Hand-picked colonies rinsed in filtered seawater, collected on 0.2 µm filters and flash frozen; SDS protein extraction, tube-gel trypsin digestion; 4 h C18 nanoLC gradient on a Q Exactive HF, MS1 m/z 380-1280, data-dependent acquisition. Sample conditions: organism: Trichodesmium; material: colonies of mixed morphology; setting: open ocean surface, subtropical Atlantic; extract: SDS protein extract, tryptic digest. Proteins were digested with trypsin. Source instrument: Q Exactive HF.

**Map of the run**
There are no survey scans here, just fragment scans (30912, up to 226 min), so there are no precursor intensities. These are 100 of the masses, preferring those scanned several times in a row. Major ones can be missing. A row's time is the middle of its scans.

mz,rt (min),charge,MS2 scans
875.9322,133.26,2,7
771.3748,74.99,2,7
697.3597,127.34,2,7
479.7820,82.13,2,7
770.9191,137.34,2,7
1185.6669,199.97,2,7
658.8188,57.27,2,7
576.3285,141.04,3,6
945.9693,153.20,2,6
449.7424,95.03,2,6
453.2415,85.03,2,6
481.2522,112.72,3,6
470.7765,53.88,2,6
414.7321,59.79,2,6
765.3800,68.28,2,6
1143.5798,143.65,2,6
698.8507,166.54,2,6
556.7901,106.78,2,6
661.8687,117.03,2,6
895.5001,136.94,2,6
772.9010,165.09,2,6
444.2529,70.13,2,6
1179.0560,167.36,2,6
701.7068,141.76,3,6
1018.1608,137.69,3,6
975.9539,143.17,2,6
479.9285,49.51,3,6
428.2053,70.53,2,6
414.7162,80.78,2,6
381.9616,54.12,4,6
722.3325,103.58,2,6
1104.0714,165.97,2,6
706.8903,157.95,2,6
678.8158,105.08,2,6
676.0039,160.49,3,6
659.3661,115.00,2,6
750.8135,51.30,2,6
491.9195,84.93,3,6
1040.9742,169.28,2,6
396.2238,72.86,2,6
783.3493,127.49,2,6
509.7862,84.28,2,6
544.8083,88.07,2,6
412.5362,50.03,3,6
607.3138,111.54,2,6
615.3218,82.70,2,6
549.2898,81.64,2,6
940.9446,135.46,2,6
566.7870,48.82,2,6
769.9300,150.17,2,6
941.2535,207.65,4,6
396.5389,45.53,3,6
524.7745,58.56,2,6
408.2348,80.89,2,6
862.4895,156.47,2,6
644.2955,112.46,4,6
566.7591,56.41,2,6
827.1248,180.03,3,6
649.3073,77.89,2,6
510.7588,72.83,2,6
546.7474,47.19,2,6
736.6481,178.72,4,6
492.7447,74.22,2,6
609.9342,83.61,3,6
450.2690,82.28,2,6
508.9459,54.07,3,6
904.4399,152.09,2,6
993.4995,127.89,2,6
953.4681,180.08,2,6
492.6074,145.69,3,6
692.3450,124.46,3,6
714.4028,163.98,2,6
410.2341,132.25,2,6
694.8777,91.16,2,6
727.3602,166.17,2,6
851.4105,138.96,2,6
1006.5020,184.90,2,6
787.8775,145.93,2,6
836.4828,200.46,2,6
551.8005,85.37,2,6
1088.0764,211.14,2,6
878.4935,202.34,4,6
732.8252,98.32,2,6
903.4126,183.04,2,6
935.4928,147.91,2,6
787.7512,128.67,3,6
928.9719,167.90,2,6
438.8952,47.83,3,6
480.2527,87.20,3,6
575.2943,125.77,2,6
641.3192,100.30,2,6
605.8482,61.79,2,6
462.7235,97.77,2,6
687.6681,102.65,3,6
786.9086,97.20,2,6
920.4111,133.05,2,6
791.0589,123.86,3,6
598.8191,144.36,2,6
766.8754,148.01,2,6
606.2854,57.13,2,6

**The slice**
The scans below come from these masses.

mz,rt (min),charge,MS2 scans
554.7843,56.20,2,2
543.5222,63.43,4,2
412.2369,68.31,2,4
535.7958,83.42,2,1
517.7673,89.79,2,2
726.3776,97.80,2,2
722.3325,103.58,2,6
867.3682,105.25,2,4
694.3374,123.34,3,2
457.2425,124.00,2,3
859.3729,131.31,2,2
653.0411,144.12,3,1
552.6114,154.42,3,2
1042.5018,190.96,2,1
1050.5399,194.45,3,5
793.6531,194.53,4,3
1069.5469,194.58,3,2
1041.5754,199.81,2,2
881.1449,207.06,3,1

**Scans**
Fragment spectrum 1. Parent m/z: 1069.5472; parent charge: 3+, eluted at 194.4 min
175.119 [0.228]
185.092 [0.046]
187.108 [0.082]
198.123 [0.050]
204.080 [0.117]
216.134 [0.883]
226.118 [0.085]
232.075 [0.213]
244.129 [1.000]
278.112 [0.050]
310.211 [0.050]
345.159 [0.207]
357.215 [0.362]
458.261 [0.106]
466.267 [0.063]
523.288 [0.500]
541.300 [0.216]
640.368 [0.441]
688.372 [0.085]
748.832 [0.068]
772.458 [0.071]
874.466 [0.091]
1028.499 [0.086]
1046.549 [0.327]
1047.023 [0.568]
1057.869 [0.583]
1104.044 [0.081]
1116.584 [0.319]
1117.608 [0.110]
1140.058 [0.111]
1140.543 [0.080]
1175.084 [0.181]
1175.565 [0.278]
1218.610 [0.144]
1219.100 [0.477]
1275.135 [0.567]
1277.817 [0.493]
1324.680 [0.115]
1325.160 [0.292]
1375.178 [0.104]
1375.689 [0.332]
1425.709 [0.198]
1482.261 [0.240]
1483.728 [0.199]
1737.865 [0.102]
Candidates:
* [+57.0215]-SVITTVVTAADAAGRFPSSSDLESVQGSIQR [0.35]
Annotated peaks: 175.119 [y1+] | 185.092 [internal PS] | 187.108 [internal SV] | 216.134 [a2+] | 226.118 [b2-H2O+] | 244.129 [b2+] | 357.215 [b3+] | 458.261 [b4+] | 541.300 [b5-H2O+] | 640.368 [b6-H2O+] | 688.372 [y6+] | 874.466 [y8+] | 1104.044 [y21++] | 1116.584 [y10+] | 1175.084 [y23++] | 1275.135 [y25++] | 1324.680 [y26++] | 1375.178 [y27++] | 1375.689 [y27++ M+1] | 1425.709 [y28++] | 1482.261 [y29++]

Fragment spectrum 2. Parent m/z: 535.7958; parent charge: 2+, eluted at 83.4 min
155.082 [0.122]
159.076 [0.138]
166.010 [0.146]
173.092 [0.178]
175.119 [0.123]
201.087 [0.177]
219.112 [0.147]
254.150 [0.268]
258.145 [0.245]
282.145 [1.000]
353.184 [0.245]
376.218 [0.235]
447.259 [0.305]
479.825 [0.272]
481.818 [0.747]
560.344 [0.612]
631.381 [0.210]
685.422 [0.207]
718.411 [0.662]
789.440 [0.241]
Candidates:
* [-17.0265]-QAVASAIATQK [0.99]
Annotated peaks: 155.082 [a2+] | 159.076 [internal AS] | 173.092 [internal AT] | 254.150 [a3+] | 258.145 [y2-NH3+] | 282.145 [b3+] | 353.184 [b4+] | 376.218 [y3+] | 447.259 [y4+] | 560.344 [y5+] | 631.381 [y6+] | 718.411 [y7+] | 789.440 [y8+]

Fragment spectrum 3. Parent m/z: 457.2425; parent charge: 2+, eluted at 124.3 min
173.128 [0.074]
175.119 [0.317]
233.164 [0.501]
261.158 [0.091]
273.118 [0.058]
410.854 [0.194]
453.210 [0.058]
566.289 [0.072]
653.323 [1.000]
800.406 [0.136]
Candidates:
* LFSYQQK [0.75]
Annotated peaks: 233.164 [a2+] | 261.158 [b2+] | 566.289 [y4+] | 653.323 [y5+] | 800.406 [y6+]

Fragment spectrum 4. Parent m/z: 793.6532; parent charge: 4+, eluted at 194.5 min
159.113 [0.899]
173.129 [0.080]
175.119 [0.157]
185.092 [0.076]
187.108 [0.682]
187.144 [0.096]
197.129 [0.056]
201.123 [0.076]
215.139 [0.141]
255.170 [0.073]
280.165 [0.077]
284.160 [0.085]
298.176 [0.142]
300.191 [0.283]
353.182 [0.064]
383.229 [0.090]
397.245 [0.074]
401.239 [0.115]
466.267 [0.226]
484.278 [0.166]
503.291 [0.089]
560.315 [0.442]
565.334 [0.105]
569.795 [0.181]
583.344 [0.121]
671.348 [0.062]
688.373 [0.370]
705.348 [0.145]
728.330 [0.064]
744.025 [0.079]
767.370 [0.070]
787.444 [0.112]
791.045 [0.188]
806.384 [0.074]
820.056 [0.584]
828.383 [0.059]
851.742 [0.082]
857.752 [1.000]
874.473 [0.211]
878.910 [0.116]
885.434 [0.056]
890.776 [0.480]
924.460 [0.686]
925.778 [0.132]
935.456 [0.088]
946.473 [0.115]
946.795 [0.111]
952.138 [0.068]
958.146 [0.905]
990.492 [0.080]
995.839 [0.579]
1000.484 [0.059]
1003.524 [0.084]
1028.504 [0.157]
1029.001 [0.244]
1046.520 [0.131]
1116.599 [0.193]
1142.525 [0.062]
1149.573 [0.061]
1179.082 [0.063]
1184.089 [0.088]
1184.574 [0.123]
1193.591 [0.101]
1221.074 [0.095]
Candidates:
* SVITTVVTAADAAGRFPSSSDLESVQGSIQR + a sodium ion in place of a proton (+21.982 Da) (site open) [0.90]
Annotated peaks: 159.113 [a2+] | 173.129 [internal TV-CO] | 175.119 [y1+] | 185.092 [internal PS] | 187.108 [b2+] | 187.144 [internal IT-CO] | 197.129 [internal IT-H2O] | 201.123 [internal TV] | 215.139 [internal IT] | 300.191 [b3+] | 383.229 [b4-H2O+] | 401.239 [b4+] | 484.278 [b5-H2O+] | 503.291 [y4+] | 560.315 [y5+] | 583.344 [b6-H2O+] | 671.348 [y6-NH3+] | 688.373 [y6+] | 705.348 [y20+++] | 767.370 [y22+++] | 787.444 [y7+] | 791.045 [y23+++] | 806.384 [y15++] | 857.752 [y25+++] | 874.473 [y8+] | 890.776 [y26+++] | 924.460 [y27+++] | 958.146 [y28+++] | 995.839 [y29+++] | 1003.524 [y9+] | 1028.504 [b21++] | 1029.001 [b21++ M+1] | 1116.599 [y10+] | 1149.573 [b23++] | 1184.089 [b24-H2O++] | 1184.574 [b24-NH3++]

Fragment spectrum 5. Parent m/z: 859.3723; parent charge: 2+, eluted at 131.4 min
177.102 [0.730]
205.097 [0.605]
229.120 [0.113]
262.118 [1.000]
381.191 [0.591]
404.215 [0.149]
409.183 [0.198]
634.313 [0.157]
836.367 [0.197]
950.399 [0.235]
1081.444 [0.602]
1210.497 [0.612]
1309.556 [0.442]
Candidates:
* GFGFVEMSSENEEQK [0.99]
Annotated peaks: 177.102 [a2+] | 205.097 [b2+] | 229.120 [internal VE] | 262.118 [b3+] | 381.191 [a4+] | 404.215 [y3+] | 409.183 [b4+] | 950.399 [y8+] | 1081.444 [y9+] | 1210.497 [y10+] | 1309.556 [y11+]

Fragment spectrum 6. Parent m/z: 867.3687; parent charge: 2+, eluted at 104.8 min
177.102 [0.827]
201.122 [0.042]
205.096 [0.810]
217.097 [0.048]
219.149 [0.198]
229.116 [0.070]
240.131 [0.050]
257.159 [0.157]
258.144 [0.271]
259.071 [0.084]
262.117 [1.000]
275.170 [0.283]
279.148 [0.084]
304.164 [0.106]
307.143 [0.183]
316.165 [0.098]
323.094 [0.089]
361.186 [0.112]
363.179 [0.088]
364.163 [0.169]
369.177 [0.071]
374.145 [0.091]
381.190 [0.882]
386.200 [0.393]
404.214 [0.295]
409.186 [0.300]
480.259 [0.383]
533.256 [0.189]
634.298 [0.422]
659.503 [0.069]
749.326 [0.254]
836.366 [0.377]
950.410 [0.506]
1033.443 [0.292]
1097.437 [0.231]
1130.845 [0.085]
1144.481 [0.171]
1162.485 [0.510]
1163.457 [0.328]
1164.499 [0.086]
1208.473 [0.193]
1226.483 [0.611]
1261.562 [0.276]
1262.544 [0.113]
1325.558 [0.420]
Relative to scan 5, this peptide measures about 15.99 Da heavier. Shared peaks include scan 5's b2+, b3+, b4+, y3+ and y8+. Shifted by that mass: that scan's y9+ to 1097.437, y10+ to 1226.483, y11+ to 1325.558.
Candidates:
* GFGFVEM[+15.9949]SSENEEQK [0.99]
Annotated peaks: 177.102 [a2+] | 201.122 [internal VE-CO] | 205.096 [b2+] | 229.116 [internal VE] | 257.159 [y2-H2O+] | 258.144 [y2-NH3+] | 262.117 [b3+] | 275.170 [y2+] | 304.164 [internal GFV] | 381.190 [a4+] | 386.200 [y3-H2O+] | 404.214 [y3+] | 409.186 [b4+] | 533.256 [y4+] | 950.410 [y8+] | 1033.443 [y9-CH4SO+] | 1097.437 [y9+] | 1162.485 [y10-CH4SO+] | 1208.473 [y10-H2O+] | 1226.483 [y10+] | 1325.558 [y11+]

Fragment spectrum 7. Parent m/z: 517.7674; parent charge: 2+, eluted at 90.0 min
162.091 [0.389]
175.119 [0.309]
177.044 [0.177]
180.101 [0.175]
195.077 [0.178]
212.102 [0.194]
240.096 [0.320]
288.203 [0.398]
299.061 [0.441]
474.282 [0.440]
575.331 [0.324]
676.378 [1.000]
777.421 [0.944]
Candidates:
* EQTTTWLR [0.99]
Annotated peaks: 175.119 [y1+] | 240.096 [b2-H2O+] | 288.203 [y2+] | 474.282 [y3+] | 575.331 [y4+] | 676.378 [y5+] | 777.421 [y6+]

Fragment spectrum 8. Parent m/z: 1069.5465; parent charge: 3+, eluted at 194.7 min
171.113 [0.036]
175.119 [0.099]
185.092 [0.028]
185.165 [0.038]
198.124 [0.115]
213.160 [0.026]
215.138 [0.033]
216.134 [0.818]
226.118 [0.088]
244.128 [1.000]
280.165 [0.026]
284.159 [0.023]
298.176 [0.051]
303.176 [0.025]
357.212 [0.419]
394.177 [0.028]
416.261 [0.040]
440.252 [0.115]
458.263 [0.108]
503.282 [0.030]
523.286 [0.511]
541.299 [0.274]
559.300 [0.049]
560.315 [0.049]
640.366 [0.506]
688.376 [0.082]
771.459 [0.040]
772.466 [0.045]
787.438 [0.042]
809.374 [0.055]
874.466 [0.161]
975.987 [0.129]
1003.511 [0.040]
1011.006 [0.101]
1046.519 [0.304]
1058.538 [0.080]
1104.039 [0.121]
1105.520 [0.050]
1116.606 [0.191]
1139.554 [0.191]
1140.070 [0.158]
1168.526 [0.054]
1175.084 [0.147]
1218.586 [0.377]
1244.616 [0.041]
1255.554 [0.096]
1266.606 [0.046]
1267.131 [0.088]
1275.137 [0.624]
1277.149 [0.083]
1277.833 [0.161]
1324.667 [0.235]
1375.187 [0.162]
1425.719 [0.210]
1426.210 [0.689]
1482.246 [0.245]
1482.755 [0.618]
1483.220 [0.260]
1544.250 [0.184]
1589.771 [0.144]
Compared with scan 4, this peptide measures about 35.03 Da heavier. Shared peaks include scan 4's y1+, y5+, y6+, y7+, y8+, y9+ and y10+.
Candidates:
* [+57.0215]-SVITTVVTAADAAGRFPSSSDLESVQGSIQR [0.70]
Annotated peaks: 175.119 [y1+] | 185.092 [internal PS] | 185.165 [internal VI-CO] | 213.160 [internal VI] | 215.138 [internal IT] | 216.134 [a2+] | 226.118 [b2-H2O+] | 244.128 [b2+] | 303.176 [y2+] | 357.212 [b3+] | 416.261 [y3+] | 440.252 [b4-H2O+] | 458.263 [b4+] | 541.299 [b5-H2O+] | 559.300 [b5+] | 560.315 [y5+] | 640.366 [b6-H2O+] | 688.376 [y6+] | 787.438 [y7+] | 874.466 [y8+] | 1003.511 [y9+] | 1011.006 [y19++] | 1046.519 [y20++] | 1104.039 [y21++] | 1116.606 [y10+] | 1139.554 [y22++] | 1175.084 [y23++] | 1266.606 [y25-NH3++] | 1275.137 [y25++] | 1324.667 [y26++] | 1375.187 [y27++] | 1425.719 [y28++] | 1426.210 [y28++ M+1] | 1482.246 [y29++] | 1482.755 [y29++ M+1] | 1589.771 [y15+]

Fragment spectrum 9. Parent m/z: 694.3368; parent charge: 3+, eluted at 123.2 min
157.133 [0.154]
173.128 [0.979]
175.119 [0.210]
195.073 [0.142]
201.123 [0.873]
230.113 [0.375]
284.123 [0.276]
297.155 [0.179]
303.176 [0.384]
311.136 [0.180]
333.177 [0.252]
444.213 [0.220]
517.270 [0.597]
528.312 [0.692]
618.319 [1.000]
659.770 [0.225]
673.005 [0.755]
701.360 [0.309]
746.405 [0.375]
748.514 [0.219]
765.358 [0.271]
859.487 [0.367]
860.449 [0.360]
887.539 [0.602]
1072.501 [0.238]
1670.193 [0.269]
Candidates: no peptide assigned

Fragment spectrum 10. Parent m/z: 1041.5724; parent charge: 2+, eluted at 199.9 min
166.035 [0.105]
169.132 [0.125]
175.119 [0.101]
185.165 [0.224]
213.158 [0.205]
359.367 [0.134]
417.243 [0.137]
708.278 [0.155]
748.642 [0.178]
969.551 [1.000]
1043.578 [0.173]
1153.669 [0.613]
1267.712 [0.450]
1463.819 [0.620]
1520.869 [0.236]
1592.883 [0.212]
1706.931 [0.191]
Candidates:
* VLYDAGPVNLAGPVWLLER [0.99]
Annotated peaks: 175.119 [y1+] | 185.165 [a2+] | 213.158 [b2+] | 417.243 [y3+] | 969.551 [y8+] | 1153.669 [y10+] | 1267.712 [y11+] | 1463.819 [y13+] | 1520.869 [y14+] | 1706.931 [y16+]

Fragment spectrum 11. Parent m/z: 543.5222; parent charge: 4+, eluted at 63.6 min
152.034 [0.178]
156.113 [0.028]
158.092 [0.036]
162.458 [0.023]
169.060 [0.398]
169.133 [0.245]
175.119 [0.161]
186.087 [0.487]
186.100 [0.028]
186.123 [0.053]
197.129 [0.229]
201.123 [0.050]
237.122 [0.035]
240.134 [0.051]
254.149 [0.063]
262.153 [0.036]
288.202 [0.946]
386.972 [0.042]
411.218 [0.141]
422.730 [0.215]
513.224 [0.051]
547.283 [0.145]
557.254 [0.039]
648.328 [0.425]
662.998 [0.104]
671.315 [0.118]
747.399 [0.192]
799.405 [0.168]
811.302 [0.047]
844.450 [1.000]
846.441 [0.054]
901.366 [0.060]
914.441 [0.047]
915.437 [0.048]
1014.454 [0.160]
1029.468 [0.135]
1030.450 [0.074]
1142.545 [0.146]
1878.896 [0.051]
Candidates:
* GQLDDSRPSNEKPVTGSDLR [0.90]
Annotated peaks: 158.092 [a2+] | 169.060 [b2-NH3+] | 169.133 [internal PV-CO] | 175.119 [y1+] | 186.087 [b2+] | 197.129 [internal PV] | 201.123 [internal VT] | 237.122 [y4-NH3++] | 288.202 [y2+] | 422.730 [y8++] | 547.283 [y5+] | 557.254 [internal PVTGSD] | 648.328 [y6+] | 747.399 [y7+] | 844.450 [y8+]

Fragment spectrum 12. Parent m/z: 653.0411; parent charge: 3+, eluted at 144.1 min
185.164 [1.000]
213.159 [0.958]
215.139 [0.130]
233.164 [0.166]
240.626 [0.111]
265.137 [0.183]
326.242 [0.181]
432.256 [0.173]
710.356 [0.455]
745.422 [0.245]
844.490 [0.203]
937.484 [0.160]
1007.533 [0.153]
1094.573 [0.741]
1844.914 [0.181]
Candidates:
* IVLVLPEKQENVYLSGR [0.90]
Annotated peaks: 185.164 [a2+] | 213.159 [b2+] | 326.242 [b3+] | 432.256 [y4+] | 710.356 [y12++] | 937.484 [y8+]

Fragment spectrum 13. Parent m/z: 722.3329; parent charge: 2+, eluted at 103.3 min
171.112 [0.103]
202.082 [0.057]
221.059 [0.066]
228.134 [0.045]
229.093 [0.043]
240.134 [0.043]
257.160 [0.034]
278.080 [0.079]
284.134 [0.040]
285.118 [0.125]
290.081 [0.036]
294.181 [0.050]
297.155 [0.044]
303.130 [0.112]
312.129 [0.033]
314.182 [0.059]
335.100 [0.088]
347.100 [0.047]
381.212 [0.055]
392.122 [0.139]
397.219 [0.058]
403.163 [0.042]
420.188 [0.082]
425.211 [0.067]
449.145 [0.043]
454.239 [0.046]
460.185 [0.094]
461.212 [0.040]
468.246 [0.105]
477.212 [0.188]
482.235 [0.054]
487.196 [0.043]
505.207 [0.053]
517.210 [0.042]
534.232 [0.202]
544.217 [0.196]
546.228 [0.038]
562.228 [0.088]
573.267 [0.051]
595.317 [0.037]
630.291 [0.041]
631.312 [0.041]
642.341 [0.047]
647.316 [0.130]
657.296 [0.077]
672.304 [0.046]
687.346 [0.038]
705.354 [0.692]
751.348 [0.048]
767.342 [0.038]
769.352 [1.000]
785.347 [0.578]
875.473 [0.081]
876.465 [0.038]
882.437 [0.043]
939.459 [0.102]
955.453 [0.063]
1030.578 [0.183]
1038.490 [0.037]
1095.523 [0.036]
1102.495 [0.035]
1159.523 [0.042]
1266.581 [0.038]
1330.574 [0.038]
Candidates: unknown

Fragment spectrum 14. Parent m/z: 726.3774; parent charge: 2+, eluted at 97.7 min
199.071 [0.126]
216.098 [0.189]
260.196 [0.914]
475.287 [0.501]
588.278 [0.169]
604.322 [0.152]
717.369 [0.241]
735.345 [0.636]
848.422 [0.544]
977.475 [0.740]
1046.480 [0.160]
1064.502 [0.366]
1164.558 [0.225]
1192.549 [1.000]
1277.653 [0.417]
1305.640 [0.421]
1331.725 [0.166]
Candidates:
* SDRQTFLESQLK [0.99]
Annotated peaks: 216.098 [internal SQ] | 260.196 [y2+] | 475.287 [y4+] | 588.278 [b5+] | 604.322 [y5+] | 717.369 [p-H2O++] | 735.345 [b6+] | 848.422 [b7+] | 977.475 [b8+] | 1046.480 [b9-H2O+] | 1064.502 [b9+] | 1164.558 [a10+] | 1192.549 [b10+] | 1277.653 [a11+] | 1305.640 [b11+]

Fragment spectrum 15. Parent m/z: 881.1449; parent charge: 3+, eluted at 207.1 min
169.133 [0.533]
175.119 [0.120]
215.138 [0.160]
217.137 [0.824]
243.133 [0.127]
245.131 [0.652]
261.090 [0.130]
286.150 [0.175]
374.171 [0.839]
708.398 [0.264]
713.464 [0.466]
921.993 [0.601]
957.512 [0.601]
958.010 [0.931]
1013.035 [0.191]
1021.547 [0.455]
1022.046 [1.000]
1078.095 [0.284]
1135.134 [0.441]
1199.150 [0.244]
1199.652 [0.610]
Candidates: none found

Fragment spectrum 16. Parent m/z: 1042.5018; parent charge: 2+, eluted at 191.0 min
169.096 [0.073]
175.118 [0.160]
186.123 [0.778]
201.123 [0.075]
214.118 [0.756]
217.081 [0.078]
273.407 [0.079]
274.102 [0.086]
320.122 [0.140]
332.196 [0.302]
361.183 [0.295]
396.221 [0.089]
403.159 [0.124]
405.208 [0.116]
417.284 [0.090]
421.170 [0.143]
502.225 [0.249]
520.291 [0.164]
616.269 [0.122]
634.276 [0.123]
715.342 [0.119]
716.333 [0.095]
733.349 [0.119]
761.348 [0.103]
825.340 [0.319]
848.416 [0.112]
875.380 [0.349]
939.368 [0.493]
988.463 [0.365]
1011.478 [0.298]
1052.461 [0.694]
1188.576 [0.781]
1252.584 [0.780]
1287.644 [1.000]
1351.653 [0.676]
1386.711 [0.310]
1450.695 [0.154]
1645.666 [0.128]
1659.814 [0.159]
Candidates:
* NVFGDTVVSIVSGMSE[+57.0215]TER [0.20]
* NVFGDTVVSIVSGM[+57.0215]SETER [0.15]
Annotated peaks, taking the likeliest candidate: 175.118 [y1+] | 186.123 [a2+] | 201.123 [internal TV] | 214.118 [b2+] | 217.081 [internal DT] | 274.102 [internal SE[+57.0215]] | 320.122 [internal FGD] | 361.183 [b3+] | 405.208 [y3+] | 421.170 [internal FGDT] | 616.269 [b6-H2O+] | 634.276 [b6+] | 715.342 [b7-H2O+] | 716.333 [b7-NH3+] | 733.349 [b7+] | 1052.461 [y9+] | 1252.584 [y11+] | 1351.653 [y12+] | 1450.695 [y13+]

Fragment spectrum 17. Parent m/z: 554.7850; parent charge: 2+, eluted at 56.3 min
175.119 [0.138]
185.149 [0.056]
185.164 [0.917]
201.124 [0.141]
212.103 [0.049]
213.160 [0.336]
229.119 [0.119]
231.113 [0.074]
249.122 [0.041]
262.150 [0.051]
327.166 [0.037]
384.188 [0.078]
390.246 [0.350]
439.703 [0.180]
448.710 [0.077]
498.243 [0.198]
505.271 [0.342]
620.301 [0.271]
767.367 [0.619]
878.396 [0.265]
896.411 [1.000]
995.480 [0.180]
Candidates:
* IVEFDDKSR [0.99]
Annotated peaks: 175.119 [y1+] | 185.164 [a2+] | 201.124 [internal VE-CO] | 213.160 [b2+] | 229.119 [internal VE] | 262.150 [y2+] | 384.188 [y6++] | 390.246 [y3+] | 439.703 [y7-H2O++] | 448.710 [y7++] | 498.243 [y8++] | 505.271 [y4+] | 620.301 [y5+] | 767.367 [y6+] | 878.396 [y7-H2O+] | 896.411 [y7+] | 995.480 [y8+]

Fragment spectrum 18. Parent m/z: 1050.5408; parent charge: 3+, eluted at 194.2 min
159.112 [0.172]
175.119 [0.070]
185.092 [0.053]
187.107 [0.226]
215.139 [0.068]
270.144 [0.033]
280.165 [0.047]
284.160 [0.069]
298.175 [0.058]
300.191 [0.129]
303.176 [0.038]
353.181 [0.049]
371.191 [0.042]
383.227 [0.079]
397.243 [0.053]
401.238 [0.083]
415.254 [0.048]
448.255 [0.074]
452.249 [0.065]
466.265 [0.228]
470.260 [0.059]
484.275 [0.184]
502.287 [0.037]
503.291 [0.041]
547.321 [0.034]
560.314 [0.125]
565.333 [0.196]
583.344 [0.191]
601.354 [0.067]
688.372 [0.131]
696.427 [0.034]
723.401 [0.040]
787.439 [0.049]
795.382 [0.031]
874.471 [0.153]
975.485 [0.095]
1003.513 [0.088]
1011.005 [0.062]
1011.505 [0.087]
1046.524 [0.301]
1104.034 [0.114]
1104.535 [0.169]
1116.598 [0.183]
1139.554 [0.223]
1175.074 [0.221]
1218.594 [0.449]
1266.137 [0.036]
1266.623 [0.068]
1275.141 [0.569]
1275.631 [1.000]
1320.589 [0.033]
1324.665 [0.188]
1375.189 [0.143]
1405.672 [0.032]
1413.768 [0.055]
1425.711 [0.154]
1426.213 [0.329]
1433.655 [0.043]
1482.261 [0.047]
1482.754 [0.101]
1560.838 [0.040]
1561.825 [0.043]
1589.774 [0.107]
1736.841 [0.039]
Compared with scan 4, this peptide measures about 21.98 Da lighter. Recurring here: scan 4's y1+, y4+, y5+, y6+, y7+, y8+, y9+ and y10+.
Candidates:
* SVITTVVTAADAAGRFPSSSDLESVQGSIQR [0.99]
Annotated peaks: 159.112 [a2+] | 175.119 [y1+] | 185.092 [internal PS] | 187.107 [b2+] | 215.139 [internal IT] | 300.191 [b3+] | 303.176 [y2+] | 383.227 [b4-H2O+] | 401.238 [b4+] | 415.254 [internal VITT] | 484.275 [b5-H2O+] | 502.287 [b5+] | 503.291 [y4+] | 560.314 [y5+] | 583.344 [b6-H2O+] | 601.354 [b6+] | 688.372 [y6+] | 787.439 [y7+] | 874.471 [y8+] | 975.485 [y18++] | 1003.513 [y9+] | 1011.005 [y19++] | 1011.505 [y19++ M+1] | 1046.524 [y20++] | 1104.034 [y21++] | 1104.535 [y21++ M+1] | 1116.598 [y10+] | 1139.554 [y22++] | 1175.074 [y23++] | 1266.623 [y25-NH3++] | 1275.141 [y25++] | 1324.665 [y26++] | 1375.189 [y27++] | 1413.768 [b15+] | 1425.711 [y28++] | 1426.213 [y28++ M+1] | 1482.261 [y29++] | 1482.754 [y29++ M+1] | 1560.838 [b16+] | 1589.774 [y15+] | 1736.841 [y16+]

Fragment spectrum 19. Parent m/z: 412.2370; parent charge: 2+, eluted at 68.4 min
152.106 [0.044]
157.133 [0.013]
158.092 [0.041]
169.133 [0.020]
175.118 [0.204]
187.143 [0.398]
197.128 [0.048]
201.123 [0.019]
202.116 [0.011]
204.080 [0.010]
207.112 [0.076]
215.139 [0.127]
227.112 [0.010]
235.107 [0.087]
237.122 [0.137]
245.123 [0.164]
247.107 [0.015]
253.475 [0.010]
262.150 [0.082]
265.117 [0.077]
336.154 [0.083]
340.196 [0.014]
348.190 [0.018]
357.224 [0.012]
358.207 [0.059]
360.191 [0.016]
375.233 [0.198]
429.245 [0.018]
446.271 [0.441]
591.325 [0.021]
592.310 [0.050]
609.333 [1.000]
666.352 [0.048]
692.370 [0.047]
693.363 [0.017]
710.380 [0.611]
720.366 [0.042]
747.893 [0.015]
Candidates:
* LTYAISR [0.95]
Annotated peaks: 158.092 [y1-NH3+] | 175.118 [y1+] | 187.143 [a2+] | 197.128 [b2-H2O+] | 201.123 [internal IS] | 207.112 [internal YA-CO] | 215.139 [b2+] | 235.107 [internal YA] | 237.122 [internal TY-CO] | 245.123 [y2-NH3+] | 247.107 [internal TY-H2O] | 262.150 [y2+] | 265.117 [internal TY] | 336.154 [internal TYA] | 348.190 [internal YAI] | 357.224 [y3-H2O+] | 358.207 [y3-NH3+] | 360.191 [b3-H2O+] | 375.233 [y3+] | 429.245 [y4-NH3+] | 446.271 [y4+] | 591.325 [y5-H2O+] | 592.310 [y5-NH3+] | 609.333 [y5+] | 692.370 [y6-H2O+] | 710.380 [y6+]

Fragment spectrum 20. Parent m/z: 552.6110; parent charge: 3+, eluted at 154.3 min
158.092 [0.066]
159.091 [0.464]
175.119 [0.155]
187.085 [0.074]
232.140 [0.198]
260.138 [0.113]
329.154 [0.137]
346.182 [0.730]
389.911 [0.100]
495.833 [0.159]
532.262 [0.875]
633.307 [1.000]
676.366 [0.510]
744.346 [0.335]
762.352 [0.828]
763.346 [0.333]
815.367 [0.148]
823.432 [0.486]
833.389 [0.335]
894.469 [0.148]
Candidates:
* KLGFTEFAETWNGR [0.99]
Annotated peaks: 158.092 [y1-NH3+] | 159.091 [imm W] | 175.119 [y1+] | 232.140 [y2+] | 329.154 [y3-NH3+] | 346.182 [y3+] | 532.262 [y4+] | 633.307 [y5+] | 676.366 [b6+] | 744.346 [y6-H2O+] | 762.352 [y6+] | 823.432 [b7+] | 833.389 [y7+] | 894.469 [b8+]

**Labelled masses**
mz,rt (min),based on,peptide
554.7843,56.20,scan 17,IVEFDDKSR
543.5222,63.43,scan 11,GQLDDSRPSNEKPVTGSDLR
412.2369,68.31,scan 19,LTYAISR
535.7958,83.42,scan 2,[-17.0265]-QAVASAIATQK
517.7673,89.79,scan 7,EQTTTWLR
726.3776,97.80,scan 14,SDRQTFLESQLK
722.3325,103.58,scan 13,unlabelled
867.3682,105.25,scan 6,GFGFVEM[+15.9949]SSENEEQK
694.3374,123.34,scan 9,unlabelled
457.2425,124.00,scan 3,LFSYQQK (uncertain)
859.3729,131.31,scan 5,GFGFVEMSSENEEQK
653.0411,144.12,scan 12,IVLVLPEKQENVYLSGR
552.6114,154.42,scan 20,KLGFTEFAETWNGR
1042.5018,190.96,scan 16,NVFGDTVVSIVSGMSE[+57.0215]TER (only a guess)
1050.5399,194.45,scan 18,SVITTVVTAADAAGRFPSSSDLESVQGSIQR
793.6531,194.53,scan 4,SVITTVVTAADAAGRFPSSSDLESVQGSIQR with a sodium ion in place of a proton (+21.982 Da) (unlocalised)
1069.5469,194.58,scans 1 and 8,[+57.0215]-SVITTVVTAADAAGRFPSSSDLESVQGSIQR (uncertain)
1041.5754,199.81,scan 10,VLYDAGPVNLAGPVWLLER
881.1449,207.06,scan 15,unlabelled